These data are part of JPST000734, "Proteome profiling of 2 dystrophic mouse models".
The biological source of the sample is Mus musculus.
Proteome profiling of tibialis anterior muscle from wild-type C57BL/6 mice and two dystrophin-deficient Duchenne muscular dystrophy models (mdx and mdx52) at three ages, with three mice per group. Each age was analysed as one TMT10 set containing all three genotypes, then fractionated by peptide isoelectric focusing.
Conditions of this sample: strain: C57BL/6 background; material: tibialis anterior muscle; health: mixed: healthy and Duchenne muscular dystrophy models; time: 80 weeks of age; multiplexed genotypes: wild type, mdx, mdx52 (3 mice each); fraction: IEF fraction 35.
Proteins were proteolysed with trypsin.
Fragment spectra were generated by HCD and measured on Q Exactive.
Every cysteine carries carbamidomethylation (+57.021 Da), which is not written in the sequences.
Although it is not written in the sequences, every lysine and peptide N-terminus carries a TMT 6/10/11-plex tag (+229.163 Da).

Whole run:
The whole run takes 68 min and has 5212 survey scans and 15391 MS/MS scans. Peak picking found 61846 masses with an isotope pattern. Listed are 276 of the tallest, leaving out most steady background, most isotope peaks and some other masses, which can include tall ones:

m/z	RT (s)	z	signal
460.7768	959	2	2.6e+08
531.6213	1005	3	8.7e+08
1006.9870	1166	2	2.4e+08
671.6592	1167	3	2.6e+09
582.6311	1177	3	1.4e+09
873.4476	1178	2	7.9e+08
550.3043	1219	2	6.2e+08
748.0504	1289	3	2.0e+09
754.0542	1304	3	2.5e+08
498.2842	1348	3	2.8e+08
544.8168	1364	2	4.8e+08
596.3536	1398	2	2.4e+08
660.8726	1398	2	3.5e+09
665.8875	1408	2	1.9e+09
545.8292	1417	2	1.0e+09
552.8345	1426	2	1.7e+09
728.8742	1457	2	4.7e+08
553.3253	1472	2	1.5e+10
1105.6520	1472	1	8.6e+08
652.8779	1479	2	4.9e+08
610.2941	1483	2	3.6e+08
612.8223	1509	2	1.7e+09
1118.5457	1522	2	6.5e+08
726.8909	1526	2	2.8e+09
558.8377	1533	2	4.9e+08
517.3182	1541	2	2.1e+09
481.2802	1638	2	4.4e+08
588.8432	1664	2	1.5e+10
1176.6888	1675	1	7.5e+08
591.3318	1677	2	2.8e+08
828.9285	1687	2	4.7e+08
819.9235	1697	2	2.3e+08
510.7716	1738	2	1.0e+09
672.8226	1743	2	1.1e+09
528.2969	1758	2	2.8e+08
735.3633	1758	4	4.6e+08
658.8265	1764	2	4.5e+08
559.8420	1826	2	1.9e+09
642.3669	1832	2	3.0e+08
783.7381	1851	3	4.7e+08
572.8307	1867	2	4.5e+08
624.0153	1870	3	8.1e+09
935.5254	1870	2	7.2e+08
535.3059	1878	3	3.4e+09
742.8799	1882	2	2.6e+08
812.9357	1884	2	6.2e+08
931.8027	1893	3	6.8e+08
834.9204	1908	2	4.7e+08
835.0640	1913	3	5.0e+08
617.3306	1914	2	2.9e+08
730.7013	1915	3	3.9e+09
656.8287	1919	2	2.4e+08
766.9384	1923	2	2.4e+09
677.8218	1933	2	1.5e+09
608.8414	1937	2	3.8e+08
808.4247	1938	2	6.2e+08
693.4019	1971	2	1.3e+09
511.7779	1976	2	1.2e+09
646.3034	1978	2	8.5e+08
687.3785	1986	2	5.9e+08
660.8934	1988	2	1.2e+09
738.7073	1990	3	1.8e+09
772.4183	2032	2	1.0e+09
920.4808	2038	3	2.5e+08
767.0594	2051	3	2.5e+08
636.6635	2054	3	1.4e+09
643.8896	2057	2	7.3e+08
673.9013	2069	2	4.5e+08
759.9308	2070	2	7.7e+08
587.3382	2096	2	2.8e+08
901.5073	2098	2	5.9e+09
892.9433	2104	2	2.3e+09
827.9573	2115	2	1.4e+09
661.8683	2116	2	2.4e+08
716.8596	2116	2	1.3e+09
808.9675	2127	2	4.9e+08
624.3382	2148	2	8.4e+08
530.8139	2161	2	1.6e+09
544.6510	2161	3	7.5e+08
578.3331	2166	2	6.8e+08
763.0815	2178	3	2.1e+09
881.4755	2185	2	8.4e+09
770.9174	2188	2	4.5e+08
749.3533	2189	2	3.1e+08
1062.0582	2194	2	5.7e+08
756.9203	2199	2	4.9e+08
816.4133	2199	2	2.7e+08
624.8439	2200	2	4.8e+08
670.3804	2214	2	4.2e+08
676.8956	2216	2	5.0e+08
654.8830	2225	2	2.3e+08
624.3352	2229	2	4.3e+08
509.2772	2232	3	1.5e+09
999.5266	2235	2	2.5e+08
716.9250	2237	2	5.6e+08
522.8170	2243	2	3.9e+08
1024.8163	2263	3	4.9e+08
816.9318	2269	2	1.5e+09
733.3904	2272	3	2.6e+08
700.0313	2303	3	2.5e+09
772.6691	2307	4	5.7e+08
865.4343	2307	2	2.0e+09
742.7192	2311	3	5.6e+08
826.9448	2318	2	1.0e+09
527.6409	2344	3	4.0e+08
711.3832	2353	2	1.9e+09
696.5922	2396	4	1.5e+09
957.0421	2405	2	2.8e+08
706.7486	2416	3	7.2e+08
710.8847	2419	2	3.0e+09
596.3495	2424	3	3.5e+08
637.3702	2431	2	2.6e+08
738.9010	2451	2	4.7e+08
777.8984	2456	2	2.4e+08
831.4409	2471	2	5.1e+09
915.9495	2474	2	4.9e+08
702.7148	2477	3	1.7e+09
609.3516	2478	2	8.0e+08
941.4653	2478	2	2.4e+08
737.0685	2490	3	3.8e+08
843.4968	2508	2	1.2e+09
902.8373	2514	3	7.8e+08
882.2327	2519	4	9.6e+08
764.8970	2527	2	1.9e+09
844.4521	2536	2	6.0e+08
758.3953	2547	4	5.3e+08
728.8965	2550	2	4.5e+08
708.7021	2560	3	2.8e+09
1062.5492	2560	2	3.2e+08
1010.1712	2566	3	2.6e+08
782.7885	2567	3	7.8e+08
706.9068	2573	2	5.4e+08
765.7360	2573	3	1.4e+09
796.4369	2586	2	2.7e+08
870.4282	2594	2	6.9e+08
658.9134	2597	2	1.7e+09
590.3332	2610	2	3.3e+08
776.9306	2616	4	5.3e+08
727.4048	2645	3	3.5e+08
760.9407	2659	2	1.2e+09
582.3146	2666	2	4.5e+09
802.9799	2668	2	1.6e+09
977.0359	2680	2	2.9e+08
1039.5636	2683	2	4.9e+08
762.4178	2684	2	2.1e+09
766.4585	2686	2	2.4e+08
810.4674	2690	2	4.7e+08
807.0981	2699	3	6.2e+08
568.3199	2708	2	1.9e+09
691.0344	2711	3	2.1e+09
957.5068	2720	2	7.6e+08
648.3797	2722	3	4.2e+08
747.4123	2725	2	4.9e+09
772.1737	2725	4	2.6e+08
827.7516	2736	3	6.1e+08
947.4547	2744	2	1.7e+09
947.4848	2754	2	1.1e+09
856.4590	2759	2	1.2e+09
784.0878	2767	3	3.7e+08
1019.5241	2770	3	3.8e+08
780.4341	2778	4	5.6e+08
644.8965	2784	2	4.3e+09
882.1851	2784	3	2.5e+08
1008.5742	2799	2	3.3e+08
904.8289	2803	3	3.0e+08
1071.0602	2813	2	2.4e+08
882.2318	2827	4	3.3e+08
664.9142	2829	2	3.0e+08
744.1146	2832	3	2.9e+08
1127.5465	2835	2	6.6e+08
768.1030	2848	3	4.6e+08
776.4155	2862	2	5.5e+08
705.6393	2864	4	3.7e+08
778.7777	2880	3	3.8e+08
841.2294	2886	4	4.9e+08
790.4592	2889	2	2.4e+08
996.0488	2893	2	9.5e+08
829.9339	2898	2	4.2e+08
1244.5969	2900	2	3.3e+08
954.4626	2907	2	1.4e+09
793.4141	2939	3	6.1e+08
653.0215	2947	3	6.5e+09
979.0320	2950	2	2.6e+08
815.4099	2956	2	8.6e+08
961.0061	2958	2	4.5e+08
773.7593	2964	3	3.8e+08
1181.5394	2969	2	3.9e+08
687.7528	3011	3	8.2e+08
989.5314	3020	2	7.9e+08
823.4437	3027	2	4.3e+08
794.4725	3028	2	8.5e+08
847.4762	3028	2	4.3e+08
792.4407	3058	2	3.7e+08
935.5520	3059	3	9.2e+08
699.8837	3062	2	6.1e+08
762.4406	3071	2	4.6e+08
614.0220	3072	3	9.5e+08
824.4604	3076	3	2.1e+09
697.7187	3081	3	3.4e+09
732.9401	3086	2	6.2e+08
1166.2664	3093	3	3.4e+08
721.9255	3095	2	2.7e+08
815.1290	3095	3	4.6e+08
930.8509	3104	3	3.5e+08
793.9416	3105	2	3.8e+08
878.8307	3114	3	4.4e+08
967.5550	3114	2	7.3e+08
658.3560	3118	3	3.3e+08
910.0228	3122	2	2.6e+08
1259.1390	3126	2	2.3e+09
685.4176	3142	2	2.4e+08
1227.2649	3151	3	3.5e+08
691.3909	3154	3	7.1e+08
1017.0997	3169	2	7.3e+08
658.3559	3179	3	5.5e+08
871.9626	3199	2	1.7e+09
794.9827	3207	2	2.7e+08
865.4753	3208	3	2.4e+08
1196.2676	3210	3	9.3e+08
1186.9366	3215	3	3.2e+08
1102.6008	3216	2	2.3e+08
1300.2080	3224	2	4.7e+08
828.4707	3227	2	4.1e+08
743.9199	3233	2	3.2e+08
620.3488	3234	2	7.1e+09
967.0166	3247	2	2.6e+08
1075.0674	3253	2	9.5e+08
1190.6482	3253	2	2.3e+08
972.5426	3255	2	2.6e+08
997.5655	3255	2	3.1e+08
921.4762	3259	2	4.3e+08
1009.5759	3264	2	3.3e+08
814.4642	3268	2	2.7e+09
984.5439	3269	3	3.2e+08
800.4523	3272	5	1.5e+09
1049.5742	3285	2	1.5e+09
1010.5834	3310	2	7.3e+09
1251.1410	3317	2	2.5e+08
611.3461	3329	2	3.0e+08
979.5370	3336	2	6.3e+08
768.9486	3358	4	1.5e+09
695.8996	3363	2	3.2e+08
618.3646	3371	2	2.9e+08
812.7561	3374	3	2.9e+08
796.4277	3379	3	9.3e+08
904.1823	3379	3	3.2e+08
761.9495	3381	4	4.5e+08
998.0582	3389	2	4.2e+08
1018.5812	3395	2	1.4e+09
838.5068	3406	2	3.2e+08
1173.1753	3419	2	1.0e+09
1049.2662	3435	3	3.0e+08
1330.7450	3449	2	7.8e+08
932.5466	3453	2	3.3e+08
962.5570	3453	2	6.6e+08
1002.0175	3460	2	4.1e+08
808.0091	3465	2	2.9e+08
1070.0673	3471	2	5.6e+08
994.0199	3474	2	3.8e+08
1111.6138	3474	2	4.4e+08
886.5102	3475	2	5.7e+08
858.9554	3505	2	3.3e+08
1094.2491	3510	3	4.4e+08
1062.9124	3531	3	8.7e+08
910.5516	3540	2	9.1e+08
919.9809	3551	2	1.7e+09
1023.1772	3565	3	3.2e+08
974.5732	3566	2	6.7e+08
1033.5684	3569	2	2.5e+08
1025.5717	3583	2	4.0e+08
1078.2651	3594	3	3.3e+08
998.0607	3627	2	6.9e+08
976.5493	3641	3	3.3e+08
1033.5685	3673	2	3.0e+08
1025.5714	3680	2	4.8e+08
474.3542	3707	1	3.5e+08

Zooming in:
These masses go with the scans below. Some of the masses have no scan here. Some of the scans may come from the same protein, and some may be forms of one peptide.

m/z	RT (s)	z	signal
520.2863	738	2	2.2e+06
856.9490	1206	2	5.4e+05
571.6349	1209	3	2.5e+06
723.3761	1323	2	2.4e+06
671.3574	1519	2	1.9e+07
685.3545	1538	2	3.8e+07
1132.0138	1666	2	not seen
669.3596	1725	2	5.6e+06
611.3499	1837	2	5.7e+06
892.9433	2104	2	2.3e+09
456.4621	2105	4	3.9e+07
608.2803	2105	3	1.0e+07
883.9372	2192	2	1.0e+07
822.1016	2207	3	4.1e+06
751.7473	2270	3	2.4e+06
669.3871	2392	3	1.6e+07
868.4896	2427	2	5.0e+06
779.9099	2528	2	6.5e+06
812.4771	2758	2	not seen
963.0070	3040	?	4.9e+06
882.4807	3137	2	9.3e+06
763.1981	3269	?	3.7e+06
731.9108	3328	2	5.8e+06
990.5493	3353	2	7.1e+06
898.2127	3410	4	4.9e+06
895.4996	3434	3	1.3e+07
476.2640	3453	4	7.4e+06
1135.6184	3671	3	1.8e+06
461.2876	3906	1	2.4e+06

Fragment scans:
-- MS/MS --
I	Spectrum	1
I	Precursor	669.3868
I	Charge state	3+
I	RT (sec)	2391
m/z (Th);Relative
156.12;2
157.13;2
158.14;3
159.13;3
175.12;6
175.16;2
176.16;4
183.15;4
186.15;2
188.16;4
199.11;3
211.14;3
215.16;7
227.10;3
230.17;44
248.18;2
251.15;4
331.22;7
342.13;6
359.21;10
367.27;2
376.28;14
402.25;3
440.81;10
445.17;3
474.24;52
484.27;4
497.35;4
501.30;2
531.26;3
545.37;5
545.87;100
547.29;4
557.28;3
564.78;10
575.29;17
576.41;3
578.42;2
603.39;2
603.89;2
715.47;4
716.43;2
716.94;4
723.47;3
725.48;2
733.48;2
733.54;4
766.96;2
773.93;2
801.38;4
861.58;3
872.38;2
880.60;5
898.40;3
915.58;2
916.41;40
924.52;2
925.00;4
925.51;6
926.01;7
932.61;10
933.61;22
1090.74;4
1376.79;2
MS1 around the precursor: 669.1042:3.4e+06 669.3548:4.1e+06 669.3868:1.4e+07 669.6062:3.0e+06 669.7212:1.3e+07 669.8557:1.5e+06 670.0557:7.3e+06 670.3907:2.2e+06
Identified fragments:
ion	m/z
y1 +K	376.28
y2 +K	733.54
y2(2+)	367.27
y3 +F	880.60
y3(2+)	440.81
y4(2+) +L	497.35
y5 +P	1090.74
y5(2+)	545.87
y6(2+) +D	603.39
y8(2+) +PE	716.43
y9(2+) +T	766.96
b1 +E	359.21
b2 +D	474.24
b3 +T	575.29
b5 +PE	801.38
b6 +D	916.41
b3-H2O	557.28
b6-H2O	898.40
a1	331.22
a3	547.29
internal PL-CO	183.15
internal TP	199.11
internal PL	211.14
internal PE	227.10
internal PED	342.13
internal PLFK	715.47
cleaved tag	230.17
y6(2+) M+1	603.89
Best hit: EDTPEDPLFKK 99%
From: Dehydrogenase/reductase SDR family member 1 (Dhrs1, Q99L04)

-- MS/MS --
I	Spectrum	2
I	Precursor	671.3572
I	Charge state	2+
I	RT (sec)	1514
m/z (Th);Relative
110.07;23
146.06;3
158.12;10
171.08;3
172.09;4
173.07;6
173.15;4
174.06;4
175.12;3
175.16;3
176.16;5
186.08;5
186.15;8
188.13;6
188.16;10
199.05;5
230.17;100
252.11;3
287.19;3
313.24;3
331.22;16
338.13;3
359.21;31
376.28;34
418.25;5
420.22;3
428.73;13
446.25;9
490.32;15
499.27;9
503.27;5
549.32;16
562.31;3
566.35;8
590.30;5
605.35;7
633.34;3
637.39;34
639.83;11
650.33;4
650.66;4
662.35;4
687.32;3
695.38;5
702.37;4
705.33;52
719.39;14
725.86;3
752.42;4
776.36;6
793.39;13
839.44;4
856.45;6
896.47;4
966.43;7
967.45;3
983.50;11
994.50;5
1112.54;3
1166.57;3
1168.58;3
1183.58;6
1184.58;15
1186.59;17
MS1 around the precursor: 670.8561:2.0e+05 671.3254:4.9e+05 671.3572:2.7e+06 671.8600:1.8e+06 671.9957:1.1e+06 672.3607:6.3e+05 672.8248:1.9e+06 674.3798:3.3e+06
Identified fragments:
ion	m/z
y1 +K	376.28
y2 +W(+3.99)	566.35
y3 +A	637.39
y4 +D	752.42
y5 +S	839.44
y6 +G	896.47
y7 +S	983.50
b1 +E	359.21
b2 +S	446.25
b3 +G	503.27
b4 +S	590.30
b5 +D	705.33
b6 +A	776.36
b7 +W(+3.99)	966.43
y2-NH3	549.32
b5-H2O	687.32
a1	331.22
a2	418.25
a4	562.31
parent-H2O(2+)	662.35
cleaved tag	230.17
Best hit: ESGSDAW(+3.99)K 90%
From: Alpha-aminoadipic semialdehyde dehydrogenase (Aldh7a1, Q9DBF1)

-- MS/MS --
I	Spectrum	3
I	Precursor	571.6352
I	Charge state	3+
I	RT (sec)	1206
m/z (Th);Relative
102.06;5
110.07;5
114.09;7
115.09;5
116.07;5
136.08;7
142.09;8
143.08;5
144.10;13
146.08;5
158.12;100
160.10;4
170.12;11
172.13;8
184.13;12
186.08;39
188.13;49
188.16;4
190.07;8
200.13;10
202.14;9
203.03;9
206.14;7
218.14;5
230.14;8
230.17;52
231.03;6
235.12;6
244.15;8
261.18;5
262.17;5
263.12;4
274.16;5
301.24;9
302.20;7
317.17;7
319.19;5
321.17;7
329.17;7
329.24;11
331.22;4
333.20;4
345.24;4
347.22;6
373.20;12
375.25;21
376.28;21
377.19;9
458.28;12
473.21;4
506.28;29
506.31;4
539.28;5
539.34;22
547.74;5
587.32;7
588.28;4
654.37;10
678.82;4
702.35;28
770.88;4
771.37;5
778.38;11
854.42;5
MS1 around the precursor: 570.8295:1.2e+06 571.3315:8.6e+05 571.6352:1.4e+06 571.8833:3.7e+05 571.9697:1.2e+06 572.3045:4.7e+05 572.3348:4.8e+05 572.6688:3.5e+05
Identified fragments:
ion	m/z
y1 +K	376.28
y2 +Y	539.34
y3 +D	654.37
y6(2+) +SNR	506.28
b1 +V	329.24
b2 +E	458.28
b3 +E	587.32
b4 +D	702.35
b5-H2O	771.37
a1	301.24
internal DSNR	473.21
imm(E)	102.06
imm(Y)	136.08
cleaved tag	230.17
Best hit: VEEDSNRDYK 99%
From: Protein phosphatase 1 regulatory subunit 12B (Ppp1r12b, Q8BG95)

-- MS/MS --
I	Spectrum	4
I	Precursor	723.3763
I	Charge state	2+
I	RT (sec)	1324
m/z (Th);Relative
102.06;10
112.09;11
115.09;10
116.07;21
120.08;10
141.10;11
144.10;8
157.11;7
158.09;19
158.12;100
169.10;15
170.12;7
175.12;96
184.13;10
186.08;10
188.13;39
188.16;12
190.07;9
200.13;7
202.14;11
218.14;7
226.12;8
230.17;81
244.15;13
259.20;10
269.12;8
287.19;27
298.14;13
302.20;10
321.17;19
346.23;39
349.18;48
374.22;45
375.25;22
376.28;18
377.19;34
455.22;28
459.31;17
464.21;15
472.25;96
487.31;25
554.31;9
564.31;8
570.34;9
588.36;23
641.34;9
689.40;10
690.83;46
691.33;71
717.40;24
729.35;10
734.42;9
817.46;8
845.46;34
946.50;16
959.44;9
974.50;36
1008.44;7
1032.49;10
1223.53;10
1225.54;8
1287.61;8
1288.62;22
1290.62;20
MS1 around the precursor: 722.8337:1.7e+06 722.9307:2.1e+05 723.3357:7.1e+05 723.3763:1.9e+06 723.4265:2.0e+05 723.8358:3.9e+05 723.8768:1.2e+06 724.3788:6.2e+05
Identified fragments:
ion	m/z
y1 +R	175.12
y4 +PAE	472.25
y6 +QE	729.35
y8 +TE	959.44
b1 +G	287.19
b2 +S	374.22
b3 +L	487.31
b4 +T	588.36
b5 +E	717.40
b6 +Q	845.46
b7 +E	974.50
y1-H2O	157.11
y1-NH3	158.09
y4-NH3	455.22
b4-H2O	570.34
a1	259.20
a2	346.23
a3	459.31
a5	689.40
a6	817.46
a7	946.50
internal EPA	298.14
imm(E)	102.06
imm(R-NH3)	112.09
cleaved tag	230.17
Best hit: GSLTEQEPAER 99%
From: Protein phosphatase 1 regulatory subunit 12B (Ppp1r12b, Q8BG95)

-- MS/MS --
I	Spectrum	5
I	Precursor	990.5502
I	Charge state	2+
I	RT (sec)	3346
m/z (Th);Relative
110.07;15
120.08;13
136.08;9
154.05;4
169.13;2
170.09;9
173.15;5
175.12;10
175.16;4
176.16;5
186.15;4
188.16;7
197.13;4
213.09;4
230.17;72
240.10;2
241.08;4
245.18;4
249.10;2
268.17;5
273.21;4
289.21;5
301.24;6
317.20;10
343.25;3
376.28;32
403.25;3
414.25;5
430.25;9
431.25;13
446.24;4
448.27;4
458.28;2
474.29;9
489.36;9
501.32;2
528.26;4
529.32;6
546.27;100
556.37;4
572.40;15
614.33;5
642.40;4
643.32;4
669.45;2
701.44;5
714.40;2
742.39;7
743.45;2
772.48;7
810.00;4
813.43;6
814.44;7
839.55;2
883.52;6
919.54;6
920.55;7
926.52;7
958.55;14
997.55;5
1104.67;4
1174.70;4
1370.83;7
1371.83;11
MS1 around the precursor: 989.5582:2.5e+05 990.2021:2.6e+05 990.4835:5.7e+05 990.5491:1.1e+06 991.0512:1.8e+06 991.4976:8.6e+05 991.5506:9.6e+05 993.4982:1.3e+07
Identified fragments:
ion	m/z
y1 +K	376.28
y2 +L	489.36
b1 +S	317.20
b2 +N	431.25
b3 +D	546.27
b4 +P	643.32
b5 +V	742.39
b6 +A	813.43
b7 +L	926.52
b8 +A	997.55
y3-CH4SO	572.40
y4-CH4SO	701.44
y5-CH4SO	772.48
y6-CH4SO	919.54
y9-CH4SO	1174.70
y11-CH4SO	1370.83
b3-H2O	528.26
a1	289.21
a2	403.25
a5	714.40
parent-CH4SO(2+)	958.55
internal PVA	268.17
imm(F)	120.08
cleaved tag	230.17
y6-CH4SO M+1	920.55
y11-CH4SO M+1	1371.83
Best hit: SNDPVALAFAEM(+15.99)LK 95%
From: Tropomodulin-2 (Tmod2, Q9JKK7)

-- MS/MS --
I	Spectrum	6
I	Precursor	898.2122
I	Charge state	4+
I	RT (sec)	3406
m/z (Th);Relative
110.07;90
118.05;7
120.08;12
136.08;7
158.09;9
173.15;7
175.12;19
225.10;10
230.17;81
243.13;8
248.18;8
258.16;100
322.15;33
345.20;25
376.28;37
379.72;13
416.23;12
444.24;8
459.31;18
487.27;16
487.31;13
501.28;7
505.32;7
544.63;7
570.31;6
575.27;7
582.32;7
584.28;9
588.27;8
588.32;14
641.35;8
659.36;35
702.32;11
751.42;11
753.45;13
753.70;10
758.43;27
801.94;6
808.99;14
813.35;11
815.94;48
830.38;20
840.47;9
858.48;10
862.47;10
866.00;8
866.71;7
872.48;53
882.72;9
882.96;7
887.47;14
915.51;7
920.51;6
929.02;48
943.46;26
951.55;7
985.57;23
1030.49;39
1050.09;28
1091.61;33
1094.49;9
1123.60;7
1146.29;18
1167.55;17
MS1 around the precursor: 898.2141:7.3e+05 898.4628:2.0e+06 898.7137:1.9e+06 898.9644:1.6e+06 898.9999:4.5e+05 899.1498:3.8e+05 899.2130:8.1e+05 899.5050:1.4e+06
Identified fragments:
ion	m/z
y1 +R	175.12
y2 +M(+15.99)	322.15
y9	1094.49
b1 +D	345.20
b2 +A	416.23
b3 +A	487.27
b4 +T	588.32
b5 +A	659.36
b6 +V	758.43
b7 +E	887.47
b10(2+) +QEK	751.42
b11(2+) +E	815.94
b12(2+) +I	872.48
b13(2+) +L	929.02
b14(2+) +L	985.57
b15(2+) +E	1050.09
b16(2+) +M(+15.99)	1123.60
y1-NH3	158.09
y2-CH4SO	258.16
y5-CH4SO	588.27
y6-CH4SO	702.32
y7-CH4SO	830.38
y8-CH4SO	943.46
y9-CH4SO	1030.49
y10-CH4SO	1167.55
b4-H2O	570.31
b5-H2O	641.35
b13-NH3(2+)	920.51
internal HS	225.10
internal EI	243.13
internal EK-CO	459.31
internal EK	487.31
imm(H)	110.07
cleaved tag	230.17
Best hit: DAATAVEQEKEILLEM(+15.99)IHSIQNSQDM(+15.99)R 99%
From: BAG family molecular chaperone regulator 2 (Bag2, Q91YN9)

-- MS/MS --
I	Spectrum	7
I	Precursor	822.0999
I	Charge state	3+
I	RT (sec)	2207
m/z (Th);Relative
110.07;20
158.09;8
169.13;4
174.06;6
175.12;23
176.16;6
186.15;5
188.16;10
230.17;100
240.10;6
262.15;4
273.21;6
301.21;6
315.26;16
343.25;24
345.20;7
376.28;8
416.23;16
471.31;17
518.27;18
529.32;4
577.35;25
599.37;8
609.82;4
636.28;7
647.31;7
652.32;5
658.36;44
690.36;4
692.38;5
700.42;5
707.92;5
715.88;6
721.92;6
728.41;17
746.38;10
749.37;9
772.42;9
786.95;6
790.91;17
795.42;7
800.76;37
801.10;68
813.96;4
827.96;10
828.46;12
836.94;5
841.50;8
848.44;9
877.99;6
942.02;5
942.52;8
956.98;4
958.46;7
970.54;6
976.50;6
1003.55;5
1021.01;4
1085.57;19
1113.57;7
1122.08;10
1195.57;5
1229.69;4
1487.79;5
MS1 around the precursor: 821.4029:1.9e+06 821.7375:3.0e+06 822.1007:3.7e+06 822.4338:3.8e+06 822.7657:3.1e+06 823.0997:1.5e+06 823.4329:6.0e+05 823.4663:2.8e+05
Identified fragments:
ion	m/z
y1 +R	175.12
y2 +S	262.15
y4 +QQ	518.27
y5 +E	647.31
y6 +V	746.38
y9(2+) +KM(+15.99)E	690.36
b1 +L	343.25
b2 +Q	471.31
b3 +Q	599.37
b4 +E	728.41
b5 +L	841.50
b6 +E	970.54
b7 +D	1085.57
b8(2+) +K	721.92
y1-NH3	158.09
y8-CH4SO	958.46
y9-CH4SO(2+)	658.36
a1	315.26
a4	700.42
parent-CH4SO(3+)	800.76
internal EDKM(+15.99)	749.37
cleaved tag	230.17
parent-CH4SO(3+) M+1	801.10
Best hit: LQQELEDKM(+15.99)EVEQQSR 99%
From: Unconventional myosin-XVIIIa (Myo18a, Q9JMH9)

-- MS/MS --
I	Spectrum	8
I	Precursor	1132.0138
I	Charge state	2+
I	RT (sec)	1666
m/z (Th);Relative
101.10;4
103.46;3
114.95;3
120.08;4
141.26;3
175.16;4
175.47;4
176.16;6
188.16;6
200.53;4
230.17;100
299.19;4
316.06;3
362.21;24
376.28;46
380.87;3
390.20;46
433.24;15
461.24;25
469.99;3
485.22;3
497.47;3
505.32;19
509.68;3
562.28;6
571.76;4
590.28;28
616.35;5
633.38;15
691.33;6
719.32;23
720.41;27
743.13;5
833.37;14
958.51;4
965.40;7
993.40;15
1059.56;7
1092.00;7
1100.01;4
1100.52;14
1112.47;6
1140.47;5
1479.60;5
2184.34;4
Identified fragments:
ion	m/z
y1 +K	376.28
y2 +E	505.32
y3 +Q	633.38
y4 +S	720.41
y7(2+) +M(+15.99)QQ	562.28
b1 +C	390.20
b2 +A	461.24
b3 +E	590.28
b4 +E	719.32
b5 +N	833.37
b6 +C	993.40
b7 +F	1140.47
y3-NH3	616.35
y6-H2O	958.51
y7-CH4SO	1059.56
a1	362.21
a2	433.24
a4	691.33
a6	965.40
a7	1112.47
parent-CH4SO(2+)	1100.01
imm(F)	120.08
cleaved tag	230.17
Best hit: CAEENCFM(+15.99)QQSQEK 99%
From: Complement C3 (C3, P01027)

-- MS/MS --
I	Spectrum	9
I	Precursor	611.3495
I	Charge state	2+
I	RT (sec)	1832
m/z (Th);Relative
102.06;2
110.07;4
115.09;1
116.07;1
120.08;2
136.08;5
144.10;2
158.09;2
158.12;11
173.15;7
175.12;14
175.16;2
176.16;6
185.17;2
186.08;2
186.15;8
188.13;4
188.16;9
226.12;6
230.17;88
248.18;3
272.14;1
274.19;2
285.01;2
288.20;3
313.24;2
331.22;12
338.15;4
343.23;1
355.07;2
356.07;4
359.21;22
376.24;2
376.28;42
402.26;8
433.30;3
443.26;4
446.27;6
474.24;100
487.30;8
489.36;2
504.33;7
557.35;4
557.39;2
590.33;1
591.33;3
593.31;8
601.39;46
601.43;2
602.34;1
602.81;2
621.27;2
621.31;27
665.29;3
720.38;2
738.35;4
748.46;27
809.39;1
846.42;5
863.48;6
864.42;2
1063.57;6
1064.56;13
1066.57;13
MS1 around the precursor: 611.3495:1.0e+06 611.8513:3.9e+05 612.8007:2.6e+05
Identified fragments: no assignments
Best hit: unassigned

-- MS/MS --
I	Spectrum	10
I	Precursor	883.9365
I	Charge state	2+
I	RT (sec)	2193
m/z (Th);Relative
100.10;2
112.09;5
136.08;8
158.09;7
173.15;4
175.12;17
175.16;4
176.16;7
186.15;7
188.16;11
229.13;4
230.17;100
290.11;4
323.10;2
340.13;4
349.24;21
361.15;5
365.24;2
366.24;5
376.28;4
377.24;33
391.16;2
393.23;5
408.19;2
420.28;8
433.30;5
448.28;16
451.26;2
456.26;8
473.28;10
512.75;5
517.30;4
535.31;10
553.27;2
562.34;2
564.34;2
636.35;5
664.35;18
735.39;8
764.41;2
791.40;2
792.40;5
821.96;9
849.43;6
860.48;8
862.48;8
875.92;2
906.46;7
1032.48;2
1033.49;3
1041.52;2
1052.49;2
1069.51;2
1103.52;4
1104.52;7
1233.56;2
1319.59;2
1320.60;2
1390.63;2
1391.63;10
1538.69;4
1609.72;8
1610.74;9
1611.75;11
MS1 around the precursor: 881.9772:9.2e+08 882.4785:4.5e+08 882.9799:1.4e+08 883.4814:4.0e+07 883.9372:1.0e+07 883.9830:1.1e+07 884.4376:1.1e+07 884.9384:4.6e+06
Identified fragments:
ion	m/z
y1 +R	175.12
y4 +NIA	473.28
y9	1032.48
y10 +A	1103.52
y12 +SE	1319.59
y13 +A	1390.63
b1 +F	377.24
b2 +A	448.28
b3 +S	535.31
b4 +E	664.35
b5 +A	735.39
b6 +N	849.43
b7 +G	906.46
b8 +Y	1069.51
y1-NH3	158.09
y2-NH3	229.13
y4-NH3	456.26
y5-NH3	553.27
b3-H2O	517.30
b8-NH3	1052.49
a1	349.24
a2	420.28
a4	636.35
a8	1041.52
internal QD(-18.01)N	340.13
imm(R-NH3)	112.09
imm(Y)	136.08
cleaved tag	230.17
y12 M+1	1320.60
Best hit: FASEANGYQD(-18.01)NIAR 90%
From: Desmin (Des, P31001)

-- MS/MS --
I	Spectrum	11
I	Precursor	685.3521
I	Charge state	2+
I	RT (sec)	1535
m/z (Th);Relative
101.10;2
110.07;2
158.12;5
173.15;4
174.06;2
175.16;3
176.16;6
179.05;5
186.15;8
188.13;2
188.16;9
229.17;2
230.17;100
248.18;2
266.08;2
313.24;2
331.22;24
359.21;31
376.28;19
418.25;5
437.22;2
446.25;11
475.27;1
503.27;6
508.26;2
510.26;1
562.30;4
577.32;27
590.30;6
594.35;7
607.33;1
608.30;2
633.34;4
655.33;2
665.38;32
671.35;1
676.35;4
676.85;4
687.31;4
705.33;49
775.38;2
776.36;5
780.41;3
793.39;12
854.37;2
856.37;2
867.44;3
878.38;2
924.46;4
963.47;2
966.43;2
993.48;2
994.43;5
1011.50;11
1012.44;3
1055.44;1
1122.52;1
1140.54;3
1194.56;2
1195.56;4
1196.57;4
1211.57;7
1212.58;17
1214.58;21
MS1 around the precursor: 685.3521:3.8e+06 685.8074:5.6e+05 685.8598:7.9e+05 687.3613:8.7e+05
Compared with scan 2, the neutral mass is about 27.99 Da heavier. Shared peaks include scan 2's b1, b2, b3, b4, b5, b6 and y1. Moved by the same mass: scan 2's b7 to 994.43, y2 to 594.35, y3 to 665.38, y4 to 780.41, y5 to 867.44.
Identified fragments:
ion	m/z
y1 +K	376.28
y2 +W(+31.99)	594.35
y3 +A	665.38
y4 +D	780.41
y5 +S	867.44
y6 +G	924.46
y7 +S	1011.50
b1 +E	359.21
b2 +S	446.25
b3 +G	503.27
b4 +S	590.30
b5 +D	705.33
b6 +A	776.36
b7 +W(+31.99)	994.43
y2-NH3	577.32
y7-H2O	993.48
b5-H2O	687.31
a1	331.22
a2	418.25
a3	475.27
a4	562.30
a7	966.43
parent-H2O(2+)	676.35
cleaved tag	230.17
parent-H2O(2+) M+1	676.85
Best hit: ESGSDAW(+31.99)K 90%
From: Alpha-aminoadipic semialdehyde dehydrogenase (Aldh7a1, Q9DBF1)

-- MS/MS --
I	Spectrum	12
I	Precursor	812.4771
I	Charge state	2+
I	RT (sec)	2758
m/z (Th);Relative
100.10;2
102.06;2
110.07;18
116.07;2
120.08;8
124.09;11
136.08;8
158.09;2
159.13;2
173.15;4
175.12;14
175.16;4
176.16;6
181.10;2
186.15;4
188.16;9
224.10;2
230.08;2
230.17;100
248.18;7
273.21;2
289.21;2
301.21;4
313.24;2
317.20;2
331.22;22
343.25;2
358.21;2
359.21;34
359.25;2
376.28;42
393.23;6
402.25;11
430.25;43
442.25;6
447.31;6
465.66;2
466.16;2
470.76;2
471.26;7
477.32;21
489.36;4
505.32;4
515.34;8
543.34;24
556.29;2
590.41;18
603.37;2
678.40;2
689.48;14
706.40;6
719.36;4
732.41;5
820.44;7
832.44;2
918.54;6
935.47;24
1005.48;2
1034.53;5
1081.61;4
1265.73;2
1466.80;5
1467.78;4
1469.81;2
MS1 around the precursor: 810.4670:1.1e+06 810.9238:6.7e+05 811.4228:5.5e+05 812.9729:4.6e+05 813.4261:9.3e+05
Identified fragments:
ion	m/z
y1 +K	376.28
y2 +T	477.32
y3 +L	590.41
y4 +V	689.48
y6 +ND	918.54
y7 +Y	1081.61
y9 +AI	1265.73
b1 +E	359.21
b2 +A	430.25
b3 +I	543.34
b4 +Y	706.40
b5 +N	820.44
b6 +D	935.47
b7 +V	1034.53
y1-NH3	359.25
a1	331.22
a2	402.25
a3	515.34
a4	678.40
internal ND	230.08
imm(E)	102.06
imm(Y)	136.08
cleaved tag	230.17
Best hit: EAIYNDVLTK 99%
From: Transcriptional regulator ATRX (Atrx, Q61687)

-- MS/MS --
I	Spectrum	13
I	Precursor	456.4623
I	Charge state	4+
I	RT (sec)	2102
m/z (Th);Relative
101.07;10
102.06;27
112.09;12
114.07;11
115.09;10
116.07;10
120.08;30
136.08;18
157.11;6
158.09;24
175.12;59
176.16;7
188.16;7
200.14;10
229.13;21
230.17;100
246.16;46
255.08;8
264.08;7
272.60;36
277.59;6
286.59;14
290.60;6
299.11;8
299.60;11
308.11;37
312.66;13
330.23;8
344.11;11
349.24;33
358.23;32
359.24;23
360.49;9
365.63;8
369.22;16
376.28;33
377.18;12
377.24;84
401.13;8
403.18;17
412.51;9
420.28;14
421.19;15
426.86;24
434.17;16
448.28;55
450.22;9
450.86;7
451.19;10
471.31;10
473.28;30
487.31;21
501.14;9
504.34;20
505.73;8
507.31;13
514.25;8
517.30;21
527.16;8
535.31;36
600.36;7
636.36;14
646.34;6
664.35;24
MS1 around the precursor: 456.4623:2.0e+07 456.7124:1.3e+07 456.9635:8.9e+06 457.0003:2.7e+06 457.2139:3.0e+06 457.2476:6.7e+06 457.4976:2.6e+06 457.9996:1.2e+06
Compared with scan 10, this peptide measures about 55.96 Da heavier. Recurring here: scan 10's b1, b2, b3, b4, y1 and y4.
Identified fragments:
ion	m/z
y1 +R	175.12
y2 +A	246.16
y3 +I	359.24
y4 +N	473.28
b1 +F	377.24
b2 +A	448.28
b3 +S	535.31
b4 +E	664.35
y1-H2O	157.11
y1-NH3	158.09
y2-NH3	229.13
b3-H2O	517.30
b4-H2O	646.34
a1	349.24
a2	420.28
a3	507.31
a4	636.36
imm(Q)	101.07
imm(E)	102.06
imm(R-NH3)	112.09
imm(F)	120.08
imm(Y)	136.08
cleaved tag	230.17
Best hit: FASEANGYQDNIAR and a calcium ion in place of two protons (+37.947 Da), position not fixed by the fragments 90%
From: Desmin (Des, P31001)

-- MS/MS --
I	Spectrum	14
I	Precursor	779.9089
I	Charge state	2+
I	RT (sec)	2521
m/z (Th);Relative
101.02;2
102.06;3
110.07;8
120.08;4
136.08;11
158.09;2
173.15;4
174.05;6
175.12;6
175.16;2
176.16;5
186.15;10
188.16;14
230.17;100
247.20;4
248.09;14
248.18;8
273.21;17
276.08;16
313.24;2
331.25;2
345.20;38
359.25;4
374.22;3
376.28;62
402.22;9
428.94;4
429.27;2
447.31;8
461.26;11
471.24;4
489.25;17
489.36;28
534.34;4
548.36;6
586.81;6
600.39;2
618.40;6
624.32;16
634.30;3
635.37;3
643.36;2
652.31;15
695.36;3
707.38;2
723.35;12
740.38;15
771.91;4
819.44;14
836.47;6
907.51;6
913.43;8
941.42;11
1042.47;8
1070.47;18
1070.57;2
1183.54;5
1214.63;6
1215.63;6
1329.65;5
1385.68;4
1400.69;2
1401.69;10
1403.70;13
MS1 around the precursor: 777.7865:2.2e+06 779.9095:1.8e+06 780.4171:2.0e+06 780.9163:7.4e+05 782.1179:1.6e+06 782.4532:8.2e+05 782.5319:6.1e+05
Identified fragments:
ion	m/z
y1 +K	376.28
y2 +I	489.36
y3 +E	618.40
y4 +W(+31.99)	836.47
y5 +A	907.51
y6 +Y	1070.57
y8 +GS	1214.63
b1 +D	345.20
b2 +G	402.22
b3 +S	489.25
b4 +Y	652.31
b5 +A	723.35
b6 +W(+31.99)	941.42
b7 +E	1070.47
b8 +I	1183.54
y1-NH3	359.25
y3-H2O	600.39
y4-NH3	819.44
b3-H2O	471.24
b4-H2O	634.30
a2	374.22
a3	461.26
a4	624.32
a5	695.36
a6	913.43
a7	1042.47
imm(E)	102.06
imm(Y)	136.08
cleaved tag	230.17
y8 M+1	1215.63
Best hit: DGSYAW(+31.99)EIK 90%
From: LRP chaperone MESD (Mesd, Q9ERE7)

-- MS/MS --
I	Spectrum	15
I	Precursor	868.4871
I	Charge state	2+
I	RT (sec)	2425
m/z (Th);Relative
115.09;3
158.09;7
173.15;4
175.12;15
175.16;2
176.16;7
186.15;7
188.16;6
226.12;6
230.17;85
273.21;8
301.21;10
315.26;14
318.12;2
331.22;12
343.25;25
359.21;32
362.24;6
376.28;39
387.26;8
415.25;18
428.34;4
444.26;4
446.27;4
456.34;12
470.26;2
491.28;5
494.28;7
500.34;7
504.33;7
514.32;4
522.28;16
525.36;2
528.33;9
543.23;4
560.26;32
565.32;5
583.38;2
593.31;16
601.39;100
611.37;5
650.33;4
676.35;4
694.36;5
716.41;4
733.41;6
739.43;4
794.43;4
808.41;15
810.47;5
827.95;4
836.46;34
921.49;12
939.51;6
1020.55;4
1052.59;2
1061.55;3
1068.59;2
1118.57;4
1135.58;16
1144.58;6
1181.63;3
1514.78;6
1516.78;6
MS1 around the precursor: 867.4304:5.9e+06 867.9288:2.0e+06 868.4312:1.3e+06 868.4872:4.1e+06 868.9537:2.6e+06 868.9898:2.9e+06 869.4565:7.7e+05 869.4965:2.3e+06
Identified fragments:
ion	m/z
y1 +K	376.28
y2 +Q	504.33
y3 +P	601.39
y4 +D	716.41
b1 +E	359.21
b2 +Y	522.28
b3 +A	593.31
b4 +T	694.36
b5 +N	808.41
b6 +L	921.49
b7 +V	1020.55
b8 +D	1135.58
y3-H2O	583.38
b4-H2O	676.35
b8-NH3	1118.57
a1	331.22
a2	494.28
a3	565.32
internal PQ	226.12
cleaved tag	230.17
Best hit: EYATNLVDPQK 99%
From: Large neutral amino acids transporter small subunit 3 (Slc43a1, Q8BSM7)

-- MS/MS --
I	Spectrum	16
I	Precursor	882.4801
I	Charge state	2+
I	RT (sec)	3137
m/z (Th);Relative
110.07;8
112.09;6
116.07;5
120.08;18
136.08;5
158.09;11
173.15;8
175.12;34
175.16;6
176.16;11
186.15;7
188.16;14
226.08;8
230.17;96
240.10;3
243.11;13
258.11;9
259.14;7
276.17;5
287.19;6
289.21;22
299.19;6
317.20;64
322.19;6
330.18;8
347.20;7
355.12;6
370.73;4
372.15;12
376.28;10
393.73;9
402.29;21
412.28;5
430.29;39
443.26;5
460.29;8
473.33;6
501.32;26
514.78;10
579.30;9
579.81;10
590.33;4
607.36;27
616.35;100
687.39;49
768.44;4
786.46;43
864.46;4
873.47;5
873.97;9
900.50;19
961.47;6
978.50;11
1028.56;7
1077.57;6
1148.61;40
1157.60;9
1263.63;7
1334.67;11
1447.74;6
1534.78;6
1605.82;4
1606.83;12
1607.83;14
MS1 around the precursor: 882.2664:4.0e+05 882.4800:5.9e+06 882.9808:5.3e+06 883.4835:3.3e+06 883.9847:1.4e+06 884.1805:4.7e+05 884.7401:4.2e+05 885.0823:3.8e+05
Identified fragments:
ion	m/z
y1 +R	175.12
y2 +T	276.17
y3 +A	347.20
y4 +L	460.29
y5 +F	607.36
y7 +QE	864.46
y8 +N	978.50
y9 +V	1077.57
y10 +A	1148.61
y11 +D	1263.63
y12 +A	1334.67
y13 +L	1447.74
b1 +S	317.20
b2 +L	430.29
b3 +A	501.32
b4 +D	616.35
b5 +A	687.39
b6 +V	786.46
b7 +N	900.50
b8 +Q	1028.56
b9 +E	1157.60
y1-NH3	158.09
y2-NH3	259.14
y3-NH3	330.18
y4-NH3	443.26
y5-NH3	590.33
y8-NH3	961.47
b2-H2O	412.28
b6-H2O	768.44
a1	289.21
a2	402.29
a3	473.33
parent-H2O(2+)	873.47
parent-NH3(2+)	873.97
internal QE-H2O	240.10
internal NQ	243.11
internal QE	258.11
internal NQE	372.15
imm(R-NH3)	112.09
imm(F)	120.08
cleaved tag	230.17
Best hit: SLADAVNQEFLATR 99%
From: Desmin (Des, P31001)

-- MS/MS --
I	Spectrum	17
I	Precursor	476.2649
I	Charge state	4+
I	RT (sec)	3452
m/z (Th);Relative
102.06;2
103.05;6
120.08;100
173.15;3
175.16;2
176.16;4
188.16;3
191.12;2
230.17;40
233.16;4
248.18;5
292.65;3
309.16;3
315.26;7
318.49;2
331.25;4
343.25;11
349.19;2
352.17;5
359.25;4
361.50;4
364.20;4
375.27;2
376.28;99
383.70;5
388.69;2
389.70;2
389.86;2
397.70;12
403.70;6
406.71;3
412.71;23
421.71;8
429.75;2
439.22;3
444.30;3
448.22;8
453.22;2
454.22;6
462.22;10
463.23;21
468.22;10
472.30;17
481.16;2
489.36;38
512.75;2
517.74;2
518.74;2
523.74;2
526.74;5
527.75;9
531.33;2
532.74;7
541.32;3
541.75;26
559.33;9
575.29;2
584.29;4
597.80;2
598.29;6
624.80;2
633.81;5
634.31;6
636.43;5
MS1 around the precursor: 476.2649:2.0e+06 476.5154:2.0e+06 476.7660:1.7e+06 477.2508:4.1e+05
Identified fragments:
ion	m/z
y1 +K	376.28
y2 +L	489.36
y3 +F	636.43
b1 +I	343.25
b2 +E	472.30
b3 +S	559.33
y1-NH3	359.25
b3-H2O	541.32
a1	315.26
a2	444.30
a3	531.33
internal E(+37.95)EIA	481.16
imm(E)	102.06
imm(F)	120.08
cleaved tag	230.17
Best hit: IESLNEEIAFLK with a calcium ion in place of two protons (+37.947 Da); the site is not settled 90%
From: Desmin (Des, P31001)

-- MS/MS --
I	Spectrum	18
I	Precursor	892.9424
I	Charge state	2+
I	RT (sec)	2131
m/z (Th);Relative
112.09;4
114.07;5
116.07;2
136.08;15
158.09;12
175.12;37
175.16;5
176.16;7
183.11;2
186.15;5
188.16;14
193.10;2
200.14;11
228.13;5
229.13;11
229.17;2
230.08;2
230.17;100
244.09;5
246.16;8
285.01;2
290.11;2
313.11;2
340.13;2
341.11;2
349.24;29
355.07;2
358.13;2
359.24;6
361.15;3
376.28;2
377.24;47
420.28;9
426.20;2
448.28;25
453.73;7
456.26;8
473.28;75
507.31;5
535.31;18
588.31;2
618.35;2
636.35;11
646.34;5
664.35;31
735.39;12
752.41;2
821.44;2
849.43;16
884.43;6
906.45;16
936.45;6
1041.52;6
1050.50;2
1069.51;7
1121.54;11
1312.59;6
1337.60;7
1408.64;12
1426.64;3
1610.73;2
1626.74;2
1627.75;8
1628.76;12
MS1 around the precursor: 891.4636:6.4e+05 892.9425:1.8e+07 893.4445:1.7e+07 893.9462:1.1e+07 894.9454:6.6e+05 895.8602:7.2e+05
Relative to scan 10, this peptide measures about 18.01 Da heavier. Shared peaks include scan 10's b3, b4, b5, b6, b7, b8, y1 and y4. Shifted by that mass: scan 10's y9 to 1050.50, y10 to 1121.54, y12 to 1337.60, y13 to 1408.64.
Identified fragments:
ion	m/z
y1 +R	175.12
y2 +A	246.16
y3 +I	359.24
y4 +N	473.28
y5 +D	588.31
y8 +GYQ	936.45
y9 +N	1050.50
y10 +A	1121.54
y12 +SE	1337.60
y13 +A	1408.64
b1 +F	377.24
b2 +A	448.28
b3 +S	535.31
b4 +E	664.35
b5 +A	735.39
b6 +N	849.43
b7 +G	906.45
b8 +Y	1069.51
b10 +QD	1312.59
b11 +N	1426.64
y1-NH3	158.09
y2-NH3	229.13
y4-NH3	456.26
b4-H2O	646.34
a1	349.24
a2	420.28
a3	507.31
a4	636.35
a6	821.44
a8	1041.52
parent-NH3(2+)	884.43
internal NI-CO	200.14
internal NI	228.13
internal DN	230.08
internal QD	244.09
internal QDN	358.13
imm(R-NH3)	112.09
imm(Y)	136.08
cleaved tag	230.17
Best hit: FASEANGYQDNIAR 99%
From: Desmin (Des, P31001)

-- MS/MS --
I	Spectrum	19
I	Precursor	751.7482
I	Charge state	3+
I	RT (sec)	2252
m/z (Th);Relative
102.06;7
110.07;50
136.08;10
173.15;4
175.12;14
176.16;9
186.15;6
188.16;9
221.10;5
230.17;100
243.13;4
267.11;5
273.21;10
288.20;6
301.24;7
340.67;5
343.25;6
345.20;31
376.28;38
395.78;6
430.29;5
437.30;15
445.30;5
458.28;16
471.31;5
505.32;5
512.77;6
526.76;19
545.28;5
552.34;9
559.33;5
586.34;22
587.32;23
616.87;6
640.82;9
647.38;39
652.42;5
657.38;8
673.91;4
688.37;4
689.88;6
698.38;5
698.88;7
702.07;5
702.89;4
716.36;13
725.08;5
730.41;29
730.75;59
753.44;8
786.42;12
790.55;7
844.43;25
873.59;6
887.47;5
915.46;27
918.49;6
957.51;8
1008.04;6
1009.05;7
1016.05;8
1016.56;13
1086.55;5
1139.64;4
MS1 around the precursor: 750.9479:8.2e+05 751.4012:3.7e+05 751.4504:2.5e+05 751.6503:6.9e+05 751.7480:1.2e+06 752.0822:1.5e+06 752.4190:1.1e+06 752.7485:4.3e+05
Identified fragments:
ion	m/z
y1 +K	376.28
y3 +GK	790.55
y3(2+)	395.78
b1 +D	345.20
b2 +L	458.28
b3 +E	587.32
b4 +E	716.36
b5 +Q	844.43
b6 +I	957.51
b7 +E	1086.55
y4-CH4SO	873.59
a2	430.29
a3	559.33
a4	688.37
parent-CH4SO(3+)	730.41
imm(E)	102.06
cleaved tag	230.17
parent-CH4SO(3+) M+1	730.75
Best hit: DLEEQIETEM(+15.99)GKK 99%
From: Coiled-coil domain-containing protein 22 (Ccdc22, Q9JIG7)

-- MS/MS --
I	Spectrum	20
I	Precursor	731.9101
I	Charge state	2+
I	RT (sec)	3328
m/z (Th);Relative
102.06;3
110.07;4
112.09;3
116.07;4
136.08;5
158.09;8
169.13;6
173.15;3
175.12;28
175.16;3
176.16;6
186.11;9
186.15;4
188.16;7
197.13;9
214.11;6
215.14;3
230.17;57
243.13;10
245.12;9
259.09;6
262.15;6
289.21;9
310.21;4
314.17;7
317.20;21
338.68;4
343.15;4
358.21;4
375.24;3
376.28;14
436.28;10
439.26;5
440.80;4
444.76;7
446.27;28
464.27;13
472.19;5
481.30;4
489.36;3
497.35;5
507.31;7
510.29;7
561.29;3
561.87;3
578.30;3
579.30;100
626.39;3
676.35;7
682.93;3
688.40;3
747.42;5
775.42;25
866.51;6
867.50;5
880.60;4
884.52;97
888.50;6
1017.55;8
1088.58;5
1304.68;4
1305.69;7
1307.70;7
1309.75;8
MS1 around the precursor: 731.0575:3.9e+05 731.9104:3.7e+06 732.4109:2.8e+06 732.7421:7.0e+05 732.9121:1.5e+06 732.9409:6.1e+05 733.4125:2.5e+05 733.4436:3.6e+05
Identified fragments:
ion	m/z
y1 +R	175.12
y2 +S	262.15
y3 +L	375.24
y4 +A	446.27
y6 +LE	688.40
y8 +PV	884.52
b1 +S	317.20
b2 +F	464.27
b3 +D	579.30
b4 +P	676.35
b5 +V	775.42
b6 +L	888.50
b7 +E	1017.55
b8 +A	1088.58
y1-NH3	158.09
y2-NH3	245.12
y3-NH3	358.21
y8-H2O	866.51
b3-H2O	561.29
a1	289.21
a2	436.28
a5	747.42
internal PV-CO	169.13
internal PV	197.13
internal LE-CO	215.14
internal LE	243.13
internal PVL	310.21
internal LEA	314.17
internal PVLE	439.26
internal PVLEA	510.29
imm(E)	102.06
imm(R-NH3)	112.09
cleaved tag	230.17
Best hit: SFDPVLEALSR 99%
From: Coiled-coil and C2 domain-containing protein 1A (Cc2d1a, Q8K1A6)

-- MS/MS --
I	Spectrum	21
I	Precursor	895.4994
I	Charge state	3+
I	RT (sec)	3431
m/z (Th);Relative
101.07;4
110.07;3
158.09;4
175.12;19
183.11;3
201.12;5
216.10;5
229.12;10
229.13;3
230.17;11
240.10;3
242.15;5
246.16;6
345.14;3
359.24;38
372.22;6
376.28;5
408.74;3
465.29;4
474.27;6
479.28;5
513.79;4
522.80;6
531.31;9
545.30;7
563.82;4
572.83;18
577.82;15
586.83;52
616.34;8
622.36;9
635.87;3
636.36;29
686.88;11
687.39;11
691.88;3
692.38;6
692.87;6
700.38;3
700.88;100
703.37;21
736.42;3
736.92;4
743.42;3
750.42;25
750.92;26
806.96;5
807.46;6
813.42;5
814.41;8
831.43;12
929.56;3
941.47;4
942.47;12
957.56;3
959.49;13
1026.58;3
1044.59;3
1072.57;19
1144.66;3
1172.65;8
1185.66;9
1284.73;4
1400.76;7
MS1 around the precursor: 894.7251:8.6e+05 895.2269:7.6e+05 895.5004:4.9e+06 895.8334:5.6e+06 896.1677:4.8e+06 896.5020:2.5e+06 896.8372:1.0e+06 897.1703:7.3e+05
Identified fragments:
ion	m/z
y1 +R	175.12
y2 +A	246.16
y3 +I	359.24
y4 +D	474.27
y5 +A	545.30
y6 +A	616.34
y7 +S	703.37
y8 +Q	831.43
y9 +Q	959.49
y10 +L	1072.57
y11 +I	1185.66
y12 +V	1284.73
b4	743.42
b4(2+)	372.22
b6 +TL	957.56
b6(2+)	479.28
b7 +S	1044.59
b7(2+)	522.80
b8 +Q	1172.65
b8(2+)	586.83
b9(2+) +V	636.36
b10 +E	1400.76
b10(2+)	700.88
b11(2+) +V	750.42
b12(2+) +I	806.96
y1-NH3	158.09
y2-NH3	229.13
y8-H2O	813.42
y8-NH3	814.41
y9-H2O	941.47
y9-NH3	942.47
b7-H2O	1026.58
b7-H2O(2+)	513.79
b8-H2O(2+)	577.82
b10-H2O(2+)	691.88
b10-NH3(2+)	692.38
a6	929.56
a8	1144.66
internal LS-H2O	183.11
internal LS	201.12
internal SQ	216.10
internal VE	229.12
internal LQ	242.15
internal SAAD	345.14
imm(Q)	101.07
cleaved tag	230.17
b10-NH3(2+) M+1	692.87
b11(2+) M+1	750.92
b12(2+) M+1	807.46
Best hit: ERVETLSQVEVILQQSAADIAR 99%
From: Laminin subunit beta-1 (Lamb1, P02469)

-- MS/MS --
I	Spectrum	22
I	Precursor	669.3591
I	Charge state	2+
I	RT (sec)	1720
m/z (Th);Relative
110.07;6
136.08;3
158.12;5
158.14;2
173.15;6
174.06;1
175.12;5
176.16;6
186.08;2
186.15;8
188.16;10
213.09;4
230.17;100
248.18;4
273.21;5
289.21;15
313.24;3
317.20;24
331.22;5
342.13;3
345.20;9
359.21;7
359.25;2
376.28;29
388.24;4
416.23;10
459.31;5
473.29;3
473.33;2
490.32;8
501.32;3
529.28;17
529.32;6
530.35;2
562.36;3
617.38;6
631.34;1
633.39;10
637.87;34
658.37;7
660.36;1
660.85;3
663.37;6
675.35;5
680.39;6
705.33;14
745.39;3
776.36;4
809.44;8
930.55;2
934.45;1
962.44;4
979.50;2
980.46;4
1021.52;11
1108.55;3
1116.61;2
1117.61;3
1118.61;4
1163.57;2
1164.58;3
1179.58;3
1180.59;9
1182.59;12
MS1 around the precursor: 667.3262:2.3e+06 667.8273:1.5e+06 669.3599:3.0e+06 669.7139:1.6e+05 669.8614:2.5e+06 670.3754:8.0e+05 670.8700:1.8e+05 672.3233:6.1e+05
Compared with scan 2, the neutral mass is about 4.00 Da lighter. Recurring here: that scan's b1, b5, b6 and y1. Moved by the same mass: scan 2's b7 to 962.44, y2 to 562.36, y3 to 633.39, y7 to 979.50.
Identified fragments:
ion	m/z
y1 +K	376.28
y2 +W	562.36
y3 +A	633.39
y7	979.50
b1 +E	359.21
b5	705.33
b6 +A	776.36
b7 +W	962.44
y1-NH3	359.25
a1	331.22
a7	934.45
parent-H2O(2+)	660.36
cleaved tag	230.17
Best hit: ESGSDAWK 90%
From: Alpha-aminoadipic semialdehyde dehydrogenase (Aldh7a1, Q9DBF1)

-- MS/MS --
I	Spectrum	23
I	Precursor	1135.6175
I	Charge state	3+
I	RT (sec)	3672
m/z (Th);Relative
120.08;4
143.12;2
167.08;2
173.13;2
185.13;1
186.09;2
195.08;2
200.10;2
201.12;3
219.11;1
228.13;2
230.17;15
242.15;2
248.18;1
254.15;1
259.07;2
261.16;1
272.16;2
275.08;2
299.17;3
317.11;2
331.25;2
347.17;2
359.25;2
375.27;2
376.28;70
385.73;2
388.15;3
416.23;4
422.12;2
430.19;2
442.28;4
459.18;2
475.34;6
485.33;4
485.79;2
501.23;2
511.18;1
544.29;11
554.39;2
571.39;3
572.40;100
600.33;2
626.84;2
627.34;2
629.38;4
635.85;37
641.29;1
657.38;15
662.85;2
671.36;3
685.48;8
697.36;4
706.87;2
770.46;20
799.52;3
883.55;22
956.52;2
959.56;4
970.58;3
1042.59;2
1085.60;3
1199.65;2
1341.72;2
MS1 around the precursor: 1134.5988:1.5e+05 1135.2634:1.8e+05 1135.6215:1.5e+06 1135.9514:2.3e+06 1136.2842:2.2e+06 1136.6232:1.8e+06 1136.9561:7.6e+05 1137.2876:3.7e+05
Identified fragments:
ion	m/z
y1 +K	376.28
y2 +V	475.34
y3 +P	572.40
y4 +L	685.48
y5 +N	799.52
y6 +C	959.56
b2 +GE	416.23
b3 +Q	544.29
b4 +I	657.38
b5 +L	770.46
b6 +L	883.55
b7 +S	970.58
b8 +D	1085.60
b9 +N	1199.65
b11 +AA	1341.72
y1-NH3	359.25
y3-H2O	554.39
y7-CH4SO	1042.59
a4	629.38
internal LS-CO	173.13
internal LA	185.13
internal NA	186.09
internal QA	200.10
internal LS	201.12
internal AF	219.11
internal VQ	228.13
internal QI	242.15
internal ASL-H2O	254.15
internal FL	261.16
internal ASL	272.16
internal CN	275.08
internal AVQ	299.17
internal SDN	317.11
internal QAF	347.17
internal SDNA	388.15
internal M(+15.99)CN	422.12
internal LSDN	430.19
imm(F)	120.08
cleaved tag	230.17
Best hit: GEQILLSDNAASLAVQAFLQM(+15.99)CNLPVK 99%
From: Metaxin-2 (Mtx2, O88441)

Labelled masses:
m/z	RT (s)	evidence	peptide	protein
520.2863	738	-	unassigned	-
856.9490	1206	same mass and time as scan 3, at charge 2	VEEDSNRDYK	Ppp1r12b
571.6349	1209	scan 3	VEEDSNRDYK	Ppp1r12b
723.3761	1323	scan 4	GSLTEQEPAER	Ppp1r12b
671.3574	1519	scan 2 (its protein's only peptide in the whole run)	ESGSDAW(+3.99)K	Aldh7a1 (rests on one peptide)
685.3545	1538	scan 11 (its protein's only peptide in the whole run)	ESGSDAW(+31.99)K	Aldh7a1 (rests on one peptide)
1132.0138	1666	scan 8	CAEENCFM(+15.99)QQSQEK	C3
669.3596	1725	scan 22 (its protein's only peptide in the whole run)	ESGSDAWK	Aldh7a1 (rests on one peptide)
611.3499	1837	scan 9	unassigned	-
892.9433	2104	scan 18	FASEANGYQDNIAR	Des
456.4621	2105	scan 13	FASEANGYQDNIAR with a calcium ion in place of two protons (+37.947 Da) (unlocalised)	Des
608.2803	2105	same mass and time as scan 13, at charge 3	FASEANGYQDNIAR and a calcium ion in place of two protons (+37.947 Da), position not fixed by the fragments	Des
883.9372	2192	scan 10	FASEANGYQD(-18.01)NIAR	Des
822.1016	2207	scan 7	LQQELEDKM(+15.99)EVEQQSR	Myo18a
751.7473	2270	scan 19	DLEEQIETEM(+15.99)GKK	Ccdc22
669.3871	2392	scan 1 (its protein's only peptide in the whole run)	EDTPEDPLFKK	Dhrs1 (rests on one peptide)
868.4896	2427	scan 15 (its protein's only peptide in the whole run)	EYATNLVDPQK	Slc43a1 (rests on one peptide)
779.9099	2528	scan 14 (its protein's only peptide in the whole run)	DGSYAW(+31.99)EIK	Mesd (rests on one peptide)
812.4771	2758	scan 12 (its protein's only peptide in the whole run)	EAIYNDVLTK	Atrx (rests on one peptide)
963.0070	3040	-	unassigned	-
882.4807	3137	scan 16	SLADAVNQEFLATR	Des
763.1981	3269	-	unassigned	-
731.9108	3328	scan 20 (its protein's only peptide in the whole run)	SFDPVLEALSR	Cc2d1a (rests on one peptide)
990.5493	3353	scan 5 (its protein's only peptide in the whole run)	SNDPVALAFAEM(+15.99)LK	Tmod2 (rests on one peptide)
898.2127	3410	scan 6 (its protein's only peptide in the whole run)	DAATAVEQEKEILLEM(+15.99)IHSIQNSQDM(+15.99)R	Bag2 (rests on one peptide)
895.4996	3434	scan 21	ERVETLSQVEVILQQSAADIAR	Lamb1
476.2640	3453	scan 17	IESLNEEIAFLK and a calcium ion in place of two protons (+37.947 Da), position not fixed by the fragments	Des
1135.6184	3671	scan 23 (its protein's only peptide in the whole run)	GEQILLSDNAASLAVQAFLQM(+15.99)CNLPVK	Mtx2 (rests on one peptide)
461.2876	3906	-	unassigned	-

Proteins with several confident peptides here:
- Scans 3 and 4: 2 peptides of Protein phosphatase 1 regulatory subunit 12B (Ppp1r12b, Q8BG95). These scans cover residues 28-38 and 868-877 of its 976 residues.
- Scans 10, 13, 16, 17 and 18: 3 peptides of Desmin (Des, P31001). These scans cover residues 91-104, 228-239 and 355-368 of its 469 residues.